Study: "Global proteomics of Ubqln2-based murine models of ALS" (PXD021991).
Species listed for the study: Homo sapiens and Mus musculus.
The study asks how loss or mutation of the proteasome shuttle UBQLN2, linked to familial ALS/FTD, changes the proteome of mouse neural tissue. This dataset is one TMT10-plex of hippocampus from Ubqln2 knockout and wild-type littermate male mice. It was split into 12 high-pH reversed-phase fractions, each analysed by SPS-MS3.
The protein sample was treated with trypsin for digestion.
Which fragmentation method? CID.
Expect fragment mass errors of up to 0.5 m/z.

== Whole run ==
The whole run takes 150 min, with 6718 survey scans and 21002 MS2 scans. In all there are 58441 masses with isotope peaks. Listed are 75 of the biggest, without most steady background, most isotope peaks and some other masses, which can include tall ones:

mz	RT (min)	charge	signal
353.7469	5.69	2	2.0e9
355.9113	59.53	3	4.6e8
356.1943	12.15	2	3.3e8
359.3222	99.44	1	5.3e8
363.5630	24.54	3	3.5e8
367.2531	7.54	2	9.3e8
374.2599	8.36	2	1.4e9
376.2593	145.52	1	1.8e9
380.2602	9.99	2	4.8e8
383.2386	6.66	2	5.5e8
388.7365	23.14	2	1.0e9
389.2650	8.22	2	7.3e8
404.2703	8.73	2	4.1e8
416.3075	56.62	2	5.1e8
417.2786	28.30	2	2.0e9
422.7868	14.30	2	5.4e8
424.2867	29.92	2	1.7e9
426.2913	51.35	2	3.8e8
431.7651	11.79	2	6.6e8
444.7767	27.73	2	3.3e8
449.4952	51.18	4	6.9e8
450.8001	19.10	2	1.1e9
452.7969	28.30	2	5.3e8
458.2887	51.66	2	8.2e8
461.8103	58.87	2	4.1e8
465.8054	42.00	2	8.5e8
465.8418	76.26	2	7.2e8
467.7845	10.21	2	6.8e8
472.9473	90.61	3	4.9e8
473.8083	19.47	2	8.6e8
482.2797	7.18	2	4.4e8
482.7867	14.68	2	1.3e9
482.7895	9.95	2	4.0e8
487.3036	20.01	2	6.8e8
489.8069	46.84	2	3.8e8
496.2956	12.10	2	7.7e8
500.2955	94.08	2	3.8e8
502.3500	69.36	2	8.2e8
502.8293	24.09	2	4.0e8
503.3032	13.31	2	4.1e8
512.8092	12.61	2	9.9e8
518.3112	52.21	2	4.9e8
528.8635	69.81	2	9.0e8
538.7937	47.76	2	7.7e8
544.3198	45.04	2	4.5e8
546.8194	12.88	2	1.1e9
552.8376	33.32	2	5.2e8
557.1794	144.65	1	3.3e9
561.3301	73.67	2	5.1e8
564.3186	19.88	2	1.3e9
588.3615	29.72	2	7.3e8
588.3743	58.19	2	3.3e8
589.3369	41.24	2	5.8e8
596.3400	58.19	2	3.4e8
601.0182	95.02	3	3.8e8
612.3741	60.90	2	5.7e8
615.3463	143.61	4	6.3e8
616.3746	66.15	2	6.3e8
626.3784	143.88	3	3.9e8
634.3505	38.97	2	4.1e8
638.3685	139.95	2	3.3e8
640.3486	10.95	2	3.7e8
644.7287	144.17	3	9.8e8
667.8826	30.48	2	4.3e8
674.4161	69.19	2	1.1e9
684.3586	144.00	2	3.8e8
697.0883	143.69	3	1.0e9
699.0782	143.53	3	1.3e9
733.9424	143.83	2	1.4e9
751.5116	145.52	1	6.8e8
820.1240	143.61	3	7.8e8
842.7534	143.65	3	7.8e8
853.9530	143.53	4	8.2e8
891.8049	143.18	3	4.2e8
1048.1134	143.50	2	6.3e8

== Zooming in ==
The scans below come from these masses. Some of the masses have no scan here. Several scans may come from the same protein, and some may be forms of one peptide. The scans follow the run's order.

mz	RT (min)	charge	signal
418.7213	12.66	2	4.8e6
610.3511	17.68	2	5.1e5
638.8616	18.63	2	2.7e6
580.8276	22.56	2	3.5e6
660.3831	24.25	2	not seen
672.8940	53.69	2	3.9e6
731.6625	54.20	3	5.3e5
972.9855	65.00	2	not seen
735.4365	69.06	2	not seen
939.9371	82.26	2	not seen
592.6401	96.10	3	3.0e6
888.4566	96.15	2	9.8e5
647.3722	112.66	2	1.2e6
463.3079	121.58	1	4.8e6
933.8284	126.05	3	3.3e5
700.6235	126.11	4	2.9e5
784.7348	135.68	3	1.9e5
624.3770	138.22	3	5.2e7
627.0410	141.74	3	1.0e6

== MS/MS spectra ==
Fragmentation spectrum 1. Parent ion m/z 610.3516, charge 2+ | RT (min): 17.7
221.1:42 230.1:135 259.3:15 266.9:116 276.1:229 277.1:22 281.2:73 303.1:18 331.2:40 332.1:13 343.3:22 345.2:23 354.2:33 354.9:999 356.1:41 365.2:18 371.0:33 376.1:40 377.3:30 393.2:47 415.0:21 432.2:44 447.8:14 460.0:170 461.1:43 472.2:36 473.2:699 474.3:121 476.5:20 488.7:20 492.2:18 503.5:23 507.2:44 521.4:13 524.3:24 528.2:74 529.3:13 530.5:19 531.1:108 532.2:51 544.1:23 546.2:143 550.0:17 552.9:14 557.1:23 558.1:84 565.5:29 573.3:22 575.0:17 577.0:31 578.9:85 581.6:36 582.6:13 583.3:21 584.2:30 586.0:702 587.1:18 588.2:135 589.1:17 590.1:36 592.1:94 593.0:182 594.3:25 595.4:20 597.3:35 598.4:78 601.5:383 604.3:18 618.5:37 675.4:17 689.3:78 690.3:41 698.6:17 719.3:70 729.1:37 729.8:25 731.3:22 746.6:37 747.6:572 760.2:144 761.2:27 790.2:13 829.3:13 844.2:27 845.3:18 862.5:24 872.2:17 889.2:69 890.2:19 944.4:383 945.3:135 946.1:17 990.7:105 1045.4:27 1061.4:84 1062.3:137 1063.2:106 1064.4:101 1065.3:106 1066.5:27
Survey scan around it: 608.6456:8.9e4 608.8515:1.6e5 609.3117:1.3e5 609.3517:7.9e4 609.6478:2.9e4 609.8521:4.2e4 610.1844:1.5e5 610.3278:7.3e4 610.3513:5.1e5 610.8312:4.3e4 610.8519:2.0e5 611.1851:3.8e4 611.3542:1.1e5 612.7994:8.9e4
Candidate: [TMT6plex]-TEASEPK[TMT6plex] (fairly confident)
Protein: Lysine-rich nucleolar protein 1 (Knop1, Q9Z2Q2)
Peak labels: 331.2: b1 | 376.1: y1 | 432.2: a2 | 460.0: b2 | 461.1: b2+i | 473.2: y2 | 474.3: y2+i | 531.1: b3 | 532.2: b3+i | 584.2: y3-H2O | 601.5: precursor-H2O(2+) | 689.3: y4 | 690.3: y4+i | 729.1: b5-H2O | 760.2: y5 | 761.2: y5+i | 844.2: b6 | 845.3: b6+i

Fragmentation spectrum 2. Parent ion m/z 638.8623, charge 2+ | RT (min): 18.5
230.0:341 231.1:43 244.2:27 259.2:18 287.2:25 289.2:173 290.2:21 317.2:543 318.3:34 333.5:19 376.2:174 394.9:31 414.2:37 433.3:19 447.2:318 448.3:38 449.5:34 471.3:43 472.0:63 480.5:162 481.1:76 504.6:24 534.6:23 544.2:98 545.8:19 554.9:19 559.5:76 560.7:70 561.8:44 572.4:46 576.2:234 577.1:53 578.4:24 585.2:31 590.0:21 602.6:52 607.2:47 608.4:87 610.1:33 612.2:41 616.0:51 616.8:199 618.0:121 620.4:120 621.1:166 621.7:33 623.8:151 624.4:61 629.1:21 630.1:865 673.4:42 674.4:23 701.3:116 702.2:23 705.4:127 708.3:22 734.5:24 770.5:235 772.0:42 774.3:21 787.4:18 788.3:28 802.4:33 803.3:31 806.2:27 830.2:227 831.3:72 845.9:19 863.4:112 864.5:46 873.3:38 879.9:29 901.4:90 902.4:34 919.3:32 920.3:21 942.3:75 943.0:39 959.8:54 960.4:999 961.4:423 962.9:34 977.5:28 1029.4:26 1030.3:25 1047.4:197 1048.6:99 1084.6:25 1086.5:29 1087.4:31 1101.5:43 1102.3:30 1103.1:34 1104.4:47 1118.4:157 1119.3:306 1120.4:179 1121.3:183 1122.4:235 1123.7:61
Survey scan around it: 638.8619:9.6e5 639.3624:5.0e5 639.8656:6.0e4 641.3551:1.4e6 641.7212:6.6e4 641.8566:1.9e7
Candidate: [TMT6plex]-SPGTEEAK[TMT6plex] (confident)
Protein: [F-actin]-monooxygenase MICAL3 (Mical3, Q8CJ19) (or a close relative)
Peak labels: 289.2: a1 | 317.2: b1 | 376.2: y1 | 414.2: b2 | 447.2: y2 | 448.3: y2+i | 471.3: b3 | 544.2: a4 | 576.2: y3 | 577.1: y3+i | 630.1: precursor-H2O(2+) | 701.3: b5 | 702.2: b5+i | 705.4: y4 | 788.3: y5-H2O | 830.2: b6 | 831.3: b6+i | 863.4: y6 | 864.5: y6+i | 901.4: b7 | 902.4: b7+i | 960.4: y7 | 961.4: y7+i

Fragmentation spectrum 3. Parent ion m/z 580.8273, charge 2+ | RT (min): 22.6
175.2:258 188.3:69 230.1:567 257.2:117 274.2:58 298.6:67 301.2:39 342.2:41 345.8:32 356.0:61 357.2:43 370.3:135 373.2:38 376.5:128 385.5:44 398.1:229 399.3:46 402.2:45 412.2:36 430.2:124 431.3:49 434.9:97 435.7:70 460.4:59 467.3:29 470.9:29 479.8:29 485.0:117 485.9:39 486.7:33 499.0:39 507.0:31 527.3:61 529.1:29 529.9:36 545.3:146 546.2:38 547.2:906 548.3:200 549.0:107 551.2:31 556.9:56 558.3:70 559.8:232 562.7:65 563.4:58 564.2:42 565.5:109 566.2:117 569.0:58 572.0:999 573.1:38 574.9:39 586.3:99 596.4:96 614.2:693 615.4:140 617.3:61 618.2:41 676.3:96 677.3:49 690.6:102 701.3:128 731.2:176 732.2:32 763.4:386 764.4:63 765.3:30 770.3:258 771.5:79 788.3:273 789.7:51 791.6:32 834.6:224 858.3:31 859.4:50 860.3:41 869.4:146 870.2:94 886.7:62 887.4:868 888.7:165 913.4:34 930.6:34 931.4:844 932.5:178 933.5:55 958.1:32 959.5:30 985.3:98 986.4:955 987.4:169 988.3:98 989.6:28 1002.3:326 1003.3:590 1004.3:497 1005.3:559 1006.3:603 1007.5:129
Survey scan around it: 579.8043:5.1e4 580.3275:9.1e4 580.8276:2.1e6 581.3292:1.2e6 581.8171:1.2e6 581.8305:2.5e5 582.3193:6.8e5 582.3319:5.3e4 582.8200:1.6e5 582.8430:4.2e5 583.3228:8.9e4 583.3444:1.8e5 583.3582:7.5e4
Candidate: [TMT6plex]-PASESSVVR (confident)
Protein: TBC domain-containing protein kinase-like protein (Tbck, Q8BM85)
Peak labels: 175.2: y1 | 370.3: a2 | 373.2: y3 | 398.1: b2 | 399.3: b2+i | 467.3: b3-H2O | 547.2: y5 | 548.3: y5+i | 572.0: precursor-H2O(2+) | 586.3: a4 | 614.2: b4 | 615.4: b4+i | 676.3: y6 | 677.3: y6+i | 701.3: b5 | 763.4: y7 | 764.4: y7+i | 770.3: b6-H2O | 771.5: b6-H2O+i | 788.3: b6 | 869.4: b7-H2O | 887.4: b7 | 986.4: b8 | 987.4: b8+i

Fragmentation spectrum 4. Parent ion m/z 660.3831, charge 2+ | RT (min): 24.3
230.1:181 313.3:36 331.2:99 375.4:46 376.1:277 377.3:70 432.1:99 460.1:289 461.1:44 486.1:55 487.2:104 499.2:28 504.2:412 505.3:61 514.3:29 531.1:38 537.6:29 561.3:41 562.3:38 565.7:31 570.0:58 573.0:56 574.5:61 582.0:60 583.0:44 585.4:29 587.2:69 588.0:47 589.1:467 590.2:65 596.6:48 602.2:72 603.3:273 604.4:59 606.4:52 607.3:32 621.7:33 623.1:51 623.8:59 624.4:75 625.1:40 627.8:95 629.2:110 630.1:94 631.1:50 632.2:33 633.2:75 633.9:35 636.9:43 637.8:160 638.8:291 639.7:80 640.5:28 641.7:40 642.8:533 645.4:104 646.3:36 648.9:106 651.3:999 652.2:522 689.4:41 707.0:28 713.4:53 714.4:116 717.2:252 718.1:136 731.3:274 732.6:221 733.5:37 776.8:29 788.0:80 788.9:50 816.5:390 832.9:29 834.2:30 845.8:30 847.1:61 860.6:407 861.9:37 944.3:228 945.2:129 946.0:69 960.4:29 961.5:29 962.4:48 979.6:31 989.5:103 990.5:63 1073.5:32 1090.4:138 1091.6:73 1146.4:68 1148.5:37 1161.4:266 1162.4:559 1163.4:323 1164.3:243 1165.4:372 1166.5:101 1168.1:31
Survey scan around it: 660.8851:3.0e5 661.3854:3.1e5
Candidate: [TMT6plex]-TEEQVQK[TMT6plex] (confident)
Protein: Chromodomain-helicase-DNA-binding protein 8 (Chd8, Q09XV5) (or a close relative)
Peak labels: 331.2: b1 | 376.1: y1 | 377.3: y1+i | 432.1: a2 | 460.1: b2 | 461.1: b2+i | 487.2: y2-NH3 | 504.2: y2 | 505.3: y2+i | 561.3: a3 | 589.1: b3 | 590.2: b3+i | 603.3: y3 | 604.4: y3+i | 651.3: precursor-H2O(2+) | 717.2: b4 | 718.1: b4+i | 731.3: y4 | 816.5: b5 | 860.6: y5 | 944.3: b6 | 945.2: b6+i | 989.5: y6 | 990.5: y6+i

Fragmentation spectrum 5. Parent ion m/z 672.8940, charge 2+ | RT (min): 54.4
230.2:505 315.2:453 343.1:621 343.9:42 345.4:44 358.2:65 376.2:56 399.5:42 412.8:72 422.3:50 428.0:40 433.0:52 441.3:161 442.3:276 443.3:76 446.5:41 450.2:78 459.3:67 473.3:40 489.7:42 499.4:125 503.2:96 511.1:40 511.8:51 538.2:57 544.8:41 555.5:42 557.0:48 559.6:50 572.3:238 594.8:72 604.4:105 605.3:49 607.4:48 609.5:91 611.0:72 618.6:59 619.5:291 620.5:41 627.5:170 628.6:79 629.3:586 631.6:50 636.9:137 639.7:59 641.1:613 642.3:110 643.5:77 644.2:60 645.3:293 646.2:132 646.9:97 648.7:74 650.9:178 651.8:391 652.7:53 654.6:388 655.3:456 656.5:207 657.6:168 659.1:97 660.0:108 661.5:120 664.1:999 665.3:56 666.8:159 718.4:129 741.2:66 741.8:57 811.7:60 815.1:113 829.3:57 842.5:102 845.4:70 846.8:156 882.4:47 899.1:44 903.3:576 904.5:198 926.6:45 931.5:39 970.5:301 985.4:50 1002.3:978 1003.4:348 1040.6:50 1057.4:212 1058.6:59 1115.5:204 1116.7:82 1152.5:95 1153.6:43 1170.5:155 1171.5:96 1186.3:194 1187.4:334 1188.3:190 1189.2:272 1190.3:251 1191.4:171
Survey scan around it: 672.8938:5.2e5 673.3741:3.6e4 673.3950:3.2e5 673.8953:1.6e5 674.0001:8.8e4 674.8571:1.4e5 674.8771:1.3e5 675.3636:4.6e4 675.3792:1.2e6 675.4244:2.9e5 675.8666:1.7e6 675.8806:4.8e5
Candidate: [TMT6plex]-IVGQNTGASLR (confident)
Protein: Threonine synthase-like 1 (Thnsl1, Q8BH55)
Peak labels: 315.2: a1 | 343.1: b1 | 442.3: b2 | 443.3: b2+i | 503.2: y5 | 604.4: y6 | 605.3: y6+i | 664.1: precursor-H2O(2+) | 718.4: y7 | 829.3: y8-NH3 | 882.4: b7-NH3 | 903.3: y9 | 904.5: y9+i | 970.5: b8 | 985.4: y10-NH3 | 1002.3: y10 | 1003.4: y10+i | 1057.4: b9 | 1152.5: b10-H2O | 1170.5: b10 | 1171.5: b10+i

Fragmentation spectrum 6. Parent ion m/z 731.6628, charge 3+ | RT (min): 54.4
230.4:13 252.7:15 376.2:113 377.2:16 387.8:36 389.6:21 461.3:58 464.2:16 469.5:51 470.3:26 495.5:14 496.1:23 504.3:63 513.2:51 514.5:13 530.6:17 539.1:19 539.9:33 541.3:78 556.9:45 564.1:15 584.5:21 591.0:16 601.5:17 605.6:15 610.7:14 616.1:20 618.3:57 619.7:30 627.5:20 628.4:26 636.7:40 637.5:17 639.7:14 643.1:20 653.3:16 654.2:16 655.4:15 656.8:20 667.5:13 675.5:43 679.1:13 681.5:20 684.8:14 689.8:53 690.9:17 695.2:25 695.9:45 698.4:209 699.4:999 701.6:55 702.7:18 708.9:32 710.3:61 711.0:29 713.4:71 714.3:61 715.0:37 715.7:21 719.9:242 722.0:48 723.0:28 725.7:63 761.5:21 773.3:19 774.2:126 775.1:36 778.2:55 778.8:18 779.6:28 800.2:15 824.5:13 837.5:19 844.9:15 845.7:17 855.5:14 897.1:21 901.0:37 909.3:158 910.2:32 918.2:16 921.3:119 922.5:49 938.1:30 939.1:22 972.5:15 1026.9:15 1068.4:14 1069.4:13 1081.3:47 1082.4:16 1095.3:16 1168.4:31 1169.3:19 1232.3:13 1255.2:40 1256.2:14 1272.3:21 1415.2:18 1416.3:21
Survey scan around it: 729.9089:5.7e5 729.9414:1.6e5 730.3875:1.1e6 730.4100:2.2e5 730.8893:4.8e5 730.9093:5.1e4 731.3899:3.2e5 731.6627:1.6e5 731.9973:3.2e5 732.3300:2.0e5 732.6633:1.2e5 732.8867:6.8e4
Candidate: [TMT6plex]-NC[Carbamidomethyl]GNVFC[Carbamidomethyl]SSC[Carbamidomethyl]C[Carbamidomethyl]NQK[TMT6plex] (confident)
Protein: Phosphatidylinositol-3,5-bisphosphate 3-phosphatase MTMR3 (Mtmr3, Q8K296)
Peak labels: 376.2: y1 | 377.2: y1+i | 389.6: y4(2+) | 513.2: y6(2+) | 541.3: b7(2+) | 556.9: y7(2+) | 618.3: y3 | 636.7: y8(2+) | 699.4: b10-H2O(2+) | 710.3: y9(2+) | 774.2: b5 | 775.1: b5+i | 778.2: y4 | 909.3: b13(2+) | 921.3: b6 or y5-NH3 | 1081.3: b7 | 1082.4: b7+i | 1168.4: b8 | 1169.3: b8+i | 1272.3: y8

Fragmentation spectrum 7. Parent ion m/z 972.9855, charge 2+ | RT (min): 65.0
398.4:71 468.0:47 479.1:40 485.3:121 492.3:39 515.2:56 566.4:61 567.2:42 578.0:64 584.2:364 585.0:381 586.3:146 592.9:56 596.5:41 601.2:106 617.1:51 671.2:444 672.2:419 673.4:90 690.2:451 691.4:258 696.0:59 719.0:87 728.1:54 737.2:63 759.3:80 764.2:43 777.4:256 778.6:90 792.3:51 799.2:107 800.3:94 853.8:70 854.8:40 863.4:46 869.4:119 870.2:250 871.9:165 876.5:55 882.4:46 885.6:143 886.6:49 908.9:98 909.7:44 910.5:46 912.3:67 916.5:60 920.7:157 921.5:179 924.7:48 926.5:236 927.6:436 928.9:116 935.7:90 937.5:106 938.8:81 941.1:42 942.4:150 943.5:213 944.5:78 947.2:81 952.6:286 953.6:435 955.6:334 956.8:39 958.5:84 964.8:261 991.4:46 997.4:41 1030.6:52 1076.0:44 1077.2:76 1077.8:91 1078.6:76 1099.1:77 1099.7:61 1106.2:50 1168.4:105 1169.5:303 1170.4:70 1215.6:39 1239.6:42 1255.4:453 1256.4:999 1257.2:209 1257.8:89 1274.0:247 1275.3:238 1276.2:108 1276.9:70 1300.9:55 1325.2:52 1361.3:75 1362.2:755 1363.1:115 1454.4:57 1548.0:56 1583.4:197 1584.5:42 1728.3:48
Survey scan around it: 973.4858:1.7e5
Candidate: [TMT6plex]-PASVSPTTPTSPTEGEAS (confident)
Protein: Cytoplasmic dynein 1 light intermediate chain 1 (Dync1li1, Q8R1Q8)
Peak labels: 485.3: b3 | 566.4: b4-H2O | 584.2: b4 | 671.2: b5 | 690.2: y7 | 759.3: y8-H2O | 777.4: y8 | 778.6: y8+i | 869.4: b7 | 942.4: a8 | 952.6: b8-H2O | 1168.4: b10 | 1255.4: b11

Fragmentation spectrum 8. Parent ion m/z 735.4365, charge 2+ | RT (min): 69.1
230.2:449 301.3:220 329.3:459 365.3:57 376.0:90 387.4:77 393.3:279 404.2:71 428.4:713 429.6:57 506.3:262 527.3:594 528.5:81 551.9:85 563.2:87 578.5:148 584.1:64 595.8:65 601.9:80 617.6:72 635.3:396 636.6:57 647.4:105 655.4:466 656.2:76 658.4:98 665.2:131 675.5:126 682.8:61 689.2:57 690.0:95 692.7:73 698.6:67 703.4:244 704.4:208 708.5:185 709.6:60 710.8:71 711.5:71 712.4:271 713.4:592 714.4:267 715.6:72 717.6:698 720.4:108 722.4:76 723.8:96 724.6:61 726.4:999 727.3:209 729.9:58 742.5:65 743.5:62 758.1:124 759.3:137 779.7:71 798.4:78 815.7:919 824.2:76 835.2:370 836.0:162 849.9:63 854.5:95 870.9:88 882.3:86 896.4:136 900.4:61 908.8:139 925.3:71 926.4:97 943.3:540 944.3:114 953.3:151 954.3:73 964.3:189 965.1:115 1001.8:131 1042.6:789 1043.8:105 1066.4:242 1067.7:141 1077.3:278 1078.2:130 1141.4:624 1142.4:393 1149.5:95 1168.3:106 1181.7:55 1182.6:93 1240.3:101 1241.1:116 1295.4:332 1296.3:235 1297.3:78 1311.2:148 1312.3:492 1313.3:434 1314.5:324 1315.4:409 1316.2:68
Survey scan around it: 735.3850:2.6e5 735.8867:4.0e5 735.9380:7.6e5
Candidate: [TMT6plex]-VVVQGPSTGQLR (confident)
Protein: Aftiphilin (Aftph, Q80WT5)
Peak labels: 301.3: a1 | 329.3: b1 | 428.4: b2 | 429.6: b2+i | 527.3: b3 | 655.4: b4 | 656.2: b4+i | 712.4: b5 | 726.4: precursor-H2O(2+) | 758.1: y7 | 798.4: y8-NH3 | 815.7: y8 | 896.4: b7 | 925.3: y9-H2O | 926.4: y9-NH3 | 943.3: y9 | 944.3: y9+i | 1042.6: y10 | 1043.8: y10+i | 1141.4: y11 | 1142.4: y11+i | 1182.6: b10

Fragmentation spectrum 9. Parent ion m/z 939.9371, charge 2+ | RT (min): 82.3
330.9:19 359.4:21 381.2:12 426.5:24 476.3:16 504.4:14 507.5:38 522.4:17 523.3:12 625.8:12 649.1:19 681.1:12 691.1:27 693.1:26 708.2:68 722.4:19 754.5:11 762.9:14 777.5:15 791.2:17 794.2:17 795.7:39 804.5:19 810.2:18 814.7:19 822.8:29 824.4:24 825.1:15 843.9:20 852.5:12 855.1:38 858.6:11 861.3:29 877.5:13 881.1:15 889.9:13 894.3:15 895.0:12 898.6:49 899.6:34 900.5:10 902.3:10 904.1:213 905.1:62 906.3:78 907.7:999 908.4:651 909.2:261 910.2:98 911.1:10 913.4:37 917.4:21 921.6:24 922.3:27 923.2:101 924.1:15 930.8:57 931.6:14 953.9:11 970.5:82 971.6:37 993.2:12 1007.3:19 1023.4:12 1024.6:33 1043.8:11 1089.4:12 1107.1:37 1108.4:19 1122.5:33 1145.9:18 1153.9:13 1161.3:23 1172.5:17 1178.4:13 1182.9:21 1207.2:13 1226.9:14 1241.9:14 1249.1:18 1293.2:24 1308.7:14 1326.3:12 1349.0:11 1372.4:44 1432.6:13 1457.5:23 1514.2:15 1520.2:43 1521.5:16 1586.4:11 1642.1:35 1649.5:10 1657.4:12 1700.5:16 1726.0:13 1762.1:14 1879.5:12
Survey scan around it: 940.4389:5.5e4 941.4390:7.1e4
Candidate: [TMT6plex]-EYWM[Oxidation]DSEGEMK[TMT6plex] (leaning)
Protein: Activated RNA polymerase II transcriptional coactivator p15 (Sub1, P11031), if the peptide is right
Peak labels: 693.1: y4 | 708.2: b3 | 855.1: b4 | 930.8: precursor-H2O(2+) | 970.5: b5 | 971.6: b5+i | 1372.4: b9

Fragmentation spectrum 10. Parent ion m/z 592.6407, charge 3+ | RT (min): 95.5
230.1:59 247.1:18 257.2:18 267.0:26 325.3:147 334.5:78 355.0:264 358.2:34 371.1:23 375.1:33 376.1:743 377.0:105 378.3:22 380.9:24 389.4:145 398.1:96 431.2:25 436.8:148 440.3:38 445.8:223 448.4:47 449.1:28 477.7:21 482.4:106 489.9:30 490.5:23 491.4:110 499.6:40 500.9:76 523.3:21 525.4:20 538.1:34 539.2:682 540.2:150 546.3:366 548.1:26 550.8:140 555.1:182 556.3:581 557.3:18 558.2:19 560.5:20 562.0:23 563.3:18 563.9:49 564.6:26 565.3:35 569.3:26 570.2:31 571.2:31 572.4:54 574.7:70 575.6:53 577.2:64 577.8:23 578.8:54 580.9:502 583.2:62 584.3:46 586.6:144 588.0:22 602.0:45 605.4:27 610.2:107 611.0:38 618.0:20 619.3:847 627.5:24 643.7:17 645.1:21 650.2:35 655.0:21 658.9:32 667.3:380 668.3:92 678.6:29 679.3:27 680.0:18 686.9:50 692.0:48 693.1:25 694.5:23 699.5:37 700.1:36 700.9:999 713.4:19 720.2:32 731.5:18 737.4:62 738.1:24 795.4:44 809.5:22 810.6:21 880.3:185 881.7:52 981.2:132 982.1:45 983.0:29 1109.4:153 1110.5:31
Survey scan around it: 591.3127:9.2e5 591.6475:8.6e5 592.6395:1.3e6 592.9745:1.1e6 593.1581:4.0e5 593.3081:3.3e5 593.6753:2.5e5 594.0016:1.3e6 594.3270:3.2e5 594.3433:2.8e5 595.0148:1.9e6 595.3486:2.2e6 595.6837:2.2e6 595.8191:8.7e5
Candidate: [TMT6plex]-LFDDC[Carbamidomethyl]TQQYK[TMT6plex] (confident)
Protein: Serine/threonine-protein phosphatase 2A 56 kDa regulatory subunit (Ppp2r5d, Q7TNL5)
Peak labels: 358.2: y1-H2O | 376.1: y1 | 377.0: y1+i | 398.1: y4(2+) | 482.4: b6-H2O(2+) | 491.4: b6(2+) | 539.2: y2 | 540.2: y2+i | 546.3: b7-H2O(2+) | 555.1: b7(2+) | 610.2: b8-H2O(2+) | 619.3: b8(2+) | 650.2: y3-NH3 | 667.3: y3 | 668.3: y3+i | 700.9: b9(2+) | 720.2: b4 | 795.4: y4 | 880.3: b5 | 981.2: b6 | 982.1: b6+i | 1109.4: b7 | 1110.5: b7+i

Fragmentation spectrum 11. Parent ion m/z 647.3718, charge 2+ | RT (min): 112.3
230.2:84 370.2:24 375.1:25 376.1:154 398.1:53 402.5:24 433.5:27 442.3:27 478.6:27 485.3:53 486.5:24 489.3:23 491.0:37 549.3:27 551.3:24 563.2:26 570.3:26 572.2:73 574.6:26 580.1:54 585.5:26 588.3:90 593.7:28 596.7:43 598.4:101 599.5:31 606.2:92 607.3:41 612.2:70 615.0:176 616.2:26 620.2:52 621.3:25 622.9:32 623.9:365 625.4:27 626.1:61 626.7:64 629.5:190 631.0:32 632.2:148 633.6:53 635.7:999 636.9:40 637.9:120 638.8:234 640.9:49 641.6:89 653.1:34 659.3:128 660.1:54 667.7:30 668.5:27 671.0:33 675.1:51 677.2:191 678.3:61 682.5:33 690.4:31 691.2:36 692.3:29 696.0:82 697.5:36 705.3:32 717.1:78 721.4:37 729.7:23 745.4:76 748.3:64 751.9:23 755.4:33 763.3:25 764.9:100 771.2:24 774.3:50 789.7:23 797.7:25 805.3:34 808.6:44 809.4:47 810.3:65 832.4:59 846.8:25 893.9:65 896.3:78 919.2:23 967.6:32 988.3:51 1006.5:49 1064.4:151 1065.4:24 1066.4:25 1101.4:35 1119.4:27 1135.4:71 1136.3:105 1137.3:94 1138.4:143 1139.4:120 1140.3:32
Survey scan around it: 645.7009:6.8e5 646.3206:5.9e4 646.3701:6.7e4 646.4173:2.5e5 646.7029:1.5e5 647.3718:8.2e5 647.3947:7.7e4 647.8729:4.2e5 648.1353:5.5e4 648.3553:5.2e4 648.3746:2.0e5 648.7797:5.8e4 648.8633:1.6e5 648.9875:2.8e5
Candidate: [TMT6plex]-PASLFSSSLR (fairly confident)
Protein: TBC domain-containing protein kinase-like protein (Tbck, Q8BM85)
Peak labels: 370.2: a2 | 375.1: y3 | 398.1: b2 | 485.3: b3 | 549.3: y5 | 570.3: a4 | 598.4: b4 | 599.5: b4+i | 696.0: y6 | 745.4: b5 | 809.4: y7 | 832.4: b6 | 896.3: y8 | 1006.5: b8 | 1119.4: b9

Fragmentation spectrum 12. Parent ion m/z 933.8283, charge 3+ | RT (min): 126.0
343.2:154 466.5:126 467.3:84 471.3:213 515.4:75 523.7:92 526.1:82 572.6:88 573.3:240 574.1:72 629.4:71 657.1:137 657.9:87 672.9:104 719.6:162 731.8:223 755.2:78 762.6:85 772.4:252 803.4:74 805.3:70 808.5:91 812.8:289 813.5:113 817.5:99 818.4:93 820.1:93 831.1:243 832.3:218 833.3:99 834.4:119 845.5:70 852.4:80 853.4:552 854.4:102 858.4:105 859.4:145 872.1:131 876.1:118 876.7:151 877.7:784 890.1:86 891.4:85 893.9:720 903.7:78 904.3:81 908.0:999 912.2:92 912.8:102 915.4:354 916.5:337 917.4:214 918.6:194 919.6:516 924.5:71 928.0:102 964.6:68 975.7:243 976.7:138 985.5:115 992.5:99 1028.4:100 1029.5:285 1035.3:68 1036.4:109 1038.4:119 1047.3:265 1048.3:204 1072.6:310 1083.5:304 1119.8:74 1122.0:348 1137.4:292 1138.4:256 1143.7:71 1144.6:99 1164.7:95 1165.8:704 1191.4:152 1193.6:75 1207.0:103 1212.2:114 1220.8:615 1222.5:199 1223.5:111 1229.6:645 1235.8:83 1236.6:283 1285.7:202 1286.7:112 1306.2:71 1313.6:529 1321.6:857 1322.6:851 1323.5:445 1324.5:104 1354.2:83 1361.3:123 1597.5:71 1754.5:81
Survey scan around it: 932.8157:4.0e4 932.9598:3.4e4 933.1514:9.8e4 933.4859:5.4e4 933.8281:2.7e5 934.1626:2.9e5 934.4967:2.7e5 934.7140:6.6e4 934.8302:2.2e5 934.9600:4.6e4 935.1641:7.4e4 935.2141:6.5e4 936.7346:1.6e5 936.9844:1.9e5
Candidate: [TMT6plex]-LQSVC[Carbamidomethyl]TEGSYTAEVLGPPRPVPGR (confident)
Protein: Protein ELFN1 (Elfn1, Q8C8T7)
Peak labels: 343.2: b1 | 471.3: b2 | 672.9: y13(2+) | 805.3: y15(2+) | 817.5: b5 | 858.4: y8-NH3 | 928.0: precursor-H2O(3+) | 992.5: y19(2+) | 1029.5: b7-H2O | 1122.0: y21(2+) | 1144.6: y11 | 1191.4: b9 | 1229.6: y23(2+) | 1236.6: b21(2+) | 1313.6: b23(2+)

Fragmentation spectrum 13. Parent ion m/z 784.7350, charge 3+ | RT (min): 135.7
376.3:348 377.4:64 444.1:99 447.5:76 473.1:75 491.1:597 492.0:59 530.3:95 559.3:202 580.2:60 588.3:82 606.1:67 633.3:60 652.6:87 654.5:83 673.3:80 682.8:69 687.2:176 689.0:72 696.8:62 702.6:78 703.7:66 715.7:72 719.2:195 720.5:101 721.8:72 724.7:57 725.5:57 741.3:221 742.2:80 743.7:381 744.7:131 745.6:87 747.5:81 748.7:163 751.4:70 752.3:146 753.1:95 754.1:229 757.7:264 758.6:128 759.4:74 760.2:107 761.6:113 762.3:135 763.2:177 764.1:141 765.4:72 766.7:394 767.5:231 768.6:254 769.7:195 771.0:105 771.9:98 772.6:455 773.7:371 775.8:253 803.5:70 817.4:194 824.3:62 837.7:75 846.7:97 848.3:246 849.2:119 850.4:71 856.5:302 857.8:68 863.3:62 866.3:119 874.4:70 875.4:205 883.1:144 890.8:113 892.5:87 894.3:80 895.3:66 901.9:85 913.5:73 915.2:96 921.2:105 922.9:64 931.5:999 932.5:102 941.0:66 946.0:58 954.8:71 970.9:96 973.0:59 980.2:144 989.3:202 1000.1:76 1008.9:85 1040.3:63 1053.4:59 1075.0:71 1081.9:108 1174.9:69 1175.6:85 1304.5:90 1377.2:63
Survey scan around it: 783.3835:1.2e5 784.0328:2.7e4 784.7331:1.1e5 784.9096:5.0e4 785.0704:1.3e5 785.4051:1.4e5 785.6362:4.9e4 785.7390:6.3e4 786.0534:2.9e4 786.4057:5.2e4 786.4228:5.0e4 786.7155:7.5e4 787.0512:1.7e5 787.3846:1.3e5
Candidate: [TMT6plex]-TLDPSIDGM[Oxidation]ESLEDLDK[TMT6plex] (confident)
Protein: Aftiphilin (Aftph, Q80WT5)
Peak labels: 376.3: y1 | 377.4: y1+i | 444.1: b2 | 491.1: y2 | 492.0: y2+i | 559.3: b3 | 588.3: b9(2+) | 743.7: b12-H2O(2+) or b5 | 748.7: y11(2+) | 817.4: b13(2+) | 848.3: y5 | 856.5: b6 | 931.5: b15(2+) | 980.2: b16-H2O(2+) | 989.3: b16(2+) | 1175.6: b9 | 1304.5: b10

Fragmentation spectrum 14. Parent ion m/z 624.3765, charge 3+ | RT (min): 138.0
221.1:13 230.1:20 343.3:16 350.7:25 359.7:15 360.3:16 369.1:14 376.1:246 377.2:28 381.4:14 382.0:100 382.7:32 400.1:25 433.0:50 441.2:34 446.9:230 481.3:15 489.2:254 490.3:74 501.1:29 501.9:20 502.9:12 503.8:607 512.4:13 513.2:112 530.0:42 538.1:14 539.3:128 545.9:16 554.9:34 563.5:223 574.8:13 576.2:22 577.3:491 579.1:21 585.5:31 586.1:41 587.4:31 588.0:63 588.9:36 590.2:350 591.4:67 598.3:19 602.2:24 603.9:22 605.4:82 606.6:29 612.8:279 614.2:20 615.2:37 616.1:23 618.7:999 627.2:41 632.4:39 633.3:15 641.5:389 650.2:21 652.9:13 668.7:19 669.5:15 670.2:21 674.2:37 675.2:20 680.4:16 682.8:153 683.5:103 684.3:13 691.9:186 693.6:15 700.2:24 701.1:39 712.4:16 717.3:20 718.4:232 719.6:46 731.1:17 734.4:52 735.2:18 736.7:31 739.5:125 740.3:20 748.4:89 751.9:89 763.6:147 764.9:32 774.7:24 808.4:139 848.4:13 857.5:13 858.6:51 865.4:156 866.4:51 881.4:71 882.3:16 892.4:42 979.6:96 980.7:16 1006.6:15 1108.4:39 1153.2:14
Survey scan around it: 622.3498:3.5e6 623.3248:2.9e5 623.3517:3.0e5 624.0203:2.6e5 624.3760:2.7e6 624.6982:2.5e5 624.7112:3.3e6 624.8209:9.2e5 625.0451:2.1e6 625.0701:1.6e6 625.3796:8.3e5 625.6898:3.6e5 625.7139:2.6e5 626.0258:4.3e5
Candidate: [TMT6plex]-IGILHENFQTLK[TMT6plex] (confident)
Protein: Cytoplasmic dynein 1 light intermediate chain 1 (Dync1li1, Q8R1Q8)
Peak labels: 376.1: y1 | 377.2: y1+i | 382.0: b5(2+) or b2-H2O | 400.1: b2 | 446.9: b6(2+) | 489.2: y2 | 503.8: b7(2+) | 513.2: b3 | 554.9: y7(2+) | 577.3: b8(2+) | 590.2: y3 | 591.4: y3+i | 618.7: precursor-H2O(3+) | 641.5: b9(2+) | 682.8: b10-H2O(2+) | 691.9: b10(2+) | 718.4: y4 | 719.6: y4+i | 739.5: b11-H2O(2+) | 748.4: b11(2+) | 764.9: y11(2+) | 865.4: y5 | 866.4: y5+i | 892.4: b6 | 979.6: y6 | 980.7: y6+i | 1108.4: y7

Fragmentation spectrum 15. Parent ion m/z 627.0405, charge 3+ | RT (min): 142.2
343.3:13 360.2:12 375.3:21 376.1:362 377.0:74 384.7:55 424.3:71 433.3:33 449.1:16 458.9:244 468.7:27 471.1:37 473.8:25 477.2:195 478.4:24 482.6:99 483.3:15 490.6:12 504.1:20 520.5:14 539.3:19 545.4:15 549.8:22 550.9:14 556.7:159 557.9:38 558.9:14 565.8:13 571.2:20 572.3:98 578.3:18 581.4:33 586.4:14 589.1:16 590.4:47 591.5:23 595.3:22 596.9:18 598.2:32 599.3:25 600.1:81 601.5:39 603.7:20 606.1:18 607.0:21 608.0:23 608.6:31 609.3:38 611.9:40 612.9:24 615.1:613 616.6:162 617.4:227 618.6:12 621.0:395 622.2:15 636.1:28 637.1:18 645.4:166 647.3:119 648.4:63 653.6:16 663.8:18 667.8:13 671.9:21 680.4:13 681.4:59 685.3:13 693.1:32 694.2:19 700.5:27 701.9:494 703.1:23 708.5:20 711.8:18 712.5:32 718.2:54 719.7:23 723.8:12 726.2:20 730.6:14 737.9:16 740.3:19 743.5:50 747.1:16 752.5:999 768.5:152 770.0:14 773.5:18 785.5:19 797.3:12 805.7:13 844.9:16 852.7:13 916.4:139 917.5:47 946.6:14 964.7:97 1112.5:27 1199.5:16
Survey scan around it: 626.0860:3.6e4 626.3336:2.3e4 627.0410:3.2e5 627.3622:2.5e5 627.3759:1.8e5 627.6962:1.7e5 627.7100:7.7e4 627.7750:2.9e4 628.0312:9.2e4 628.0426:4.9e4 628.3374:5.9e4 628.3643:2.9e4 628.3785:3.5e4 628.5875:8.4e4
Candidate: [TMT6plex]-IQQLGSGTFAGLTK[TMT6plex] (confident)
Protein: Protein ELFN1 (Elfn1, Q8C8T7)
Peak labels: 376.1: y1 | 377.0: y1+i | 471.1: b2 | 477.2: y2 | 572.3: b9-H2O(2+) or y3-H2O | 590.4: y3 | 591.5: y3+i | 616.6: b10(2+) | 621.0: precursor-H2O(3+) | 645.4: b11(2+) | 647.3: y4 | 648.4: y4+i | 701.9: b12(2+) | 712.5: b4 | 718.2: y5 | 752.5: b13(2+)

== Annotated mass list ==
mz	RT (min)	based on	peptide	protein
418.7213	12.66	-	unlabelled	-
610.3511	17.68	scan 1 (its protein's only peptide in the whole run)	[TMT6plex]-TEASEPK[TMT6plex]	Knop1 (rests on one peptide)
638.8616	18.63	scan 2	[TMT6plex]-SPGTEEAK[TMT6plex]	Mical3 (or a close relative)
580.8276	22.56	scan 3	[TMT6plex]-PASESSVVR	Tbck
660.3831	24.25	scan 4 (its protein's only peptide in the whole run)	[TMT6plex]-TEEQVQK[TMT6plex]	Chd8 (or a close relative) (rests on one peptide)
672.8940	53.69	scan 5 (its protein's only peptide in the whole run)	[TMT6plex]-IVGQNTGASLR	Thnsl1 (rests on one peptide)
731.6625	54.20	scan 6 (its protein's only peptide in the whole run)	[TMT6plex]-NC[Carbamidomethyl]GNVFC[Carbamidomethyl]SSC[Carbamidomethyl]C[Carbamidomethyl]NQK[TMT6plex]	Mtmr3 (rests on one peptide)
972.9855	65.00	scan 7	[TMT6plex]-PASVSPTTPTSPTEGEAS	Dync1li1
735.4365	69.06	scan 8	[TMT6plex]-VVVQGPSTGQLR	Aftph
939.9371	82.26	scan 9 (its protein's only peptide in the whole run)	[TMT6plex]-EYWM[Oxidation]DSEGEMK[TMT6plex] (uncertain)	Sub1, if the peptide is right (rests on one peptide)
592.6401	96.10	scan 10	[TMT6plex]-LFDDC[Carbamidomethyl]TQQYK[TMT6plex]	Ppp2r5d
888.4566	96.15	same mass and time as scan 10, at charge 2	[TMT6plex]-LFDDC[Carbamidomethyl]TQQYK[TMT6plex]	Ppp2r5d
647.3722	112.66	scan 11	[TMT6plex]-PASLFSSSLR	Tbck
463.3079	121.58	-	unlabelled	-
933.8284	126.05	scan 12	[TMT6plex]-LQSVC[Carbamidomethyl]TEGSYTAEVLGPPRPVPGR	Elfn1
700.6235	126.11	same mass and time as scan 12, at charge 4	[TMT6plex]-LQSVC[Carbamidomethyl]TEGSYTAEVLGPPRPVPGR	Elfn1
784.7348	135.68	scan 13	[TMT6plex]-TLDPSIDGM[Oxidation]ESLEDLDK[TMT6plex]	Aftph
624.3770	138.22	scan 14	[TMT6plex]-IGILHENFQTLK[TMT6plex]	Dync1li1
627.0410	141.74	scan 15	[TMT6plex]-IQQLGSGTFAGLTK[TMT6plex]	Elfn1

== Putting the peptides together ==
- Scans 3 and 11: 2 peptides of TBC domain-containing protein kinase-like protein (Tbck, Q8BM85). These scans cover residues 286-295 and 719-727 of its 893 residues.
- Scans 7 and 14: 2 peptides of Cytoplasmic dynein 1 light intermediate chain 1 (Dync1li1, Q8R1Q8). These scans cover residues 333-344 and 506-523 of its 523 residues.
- Scans 8 and 13: 2 peptides of Aftiphilin (Aftph, Q80WT5). These scans cover residues 120-148 of its 931 residues.
- Scans 12 and 15: 2 peptides of Protein ELFN1 (Elfn1, Q8C8T7). These scans cover residues 168-181 and 247-270 of its 828 residues.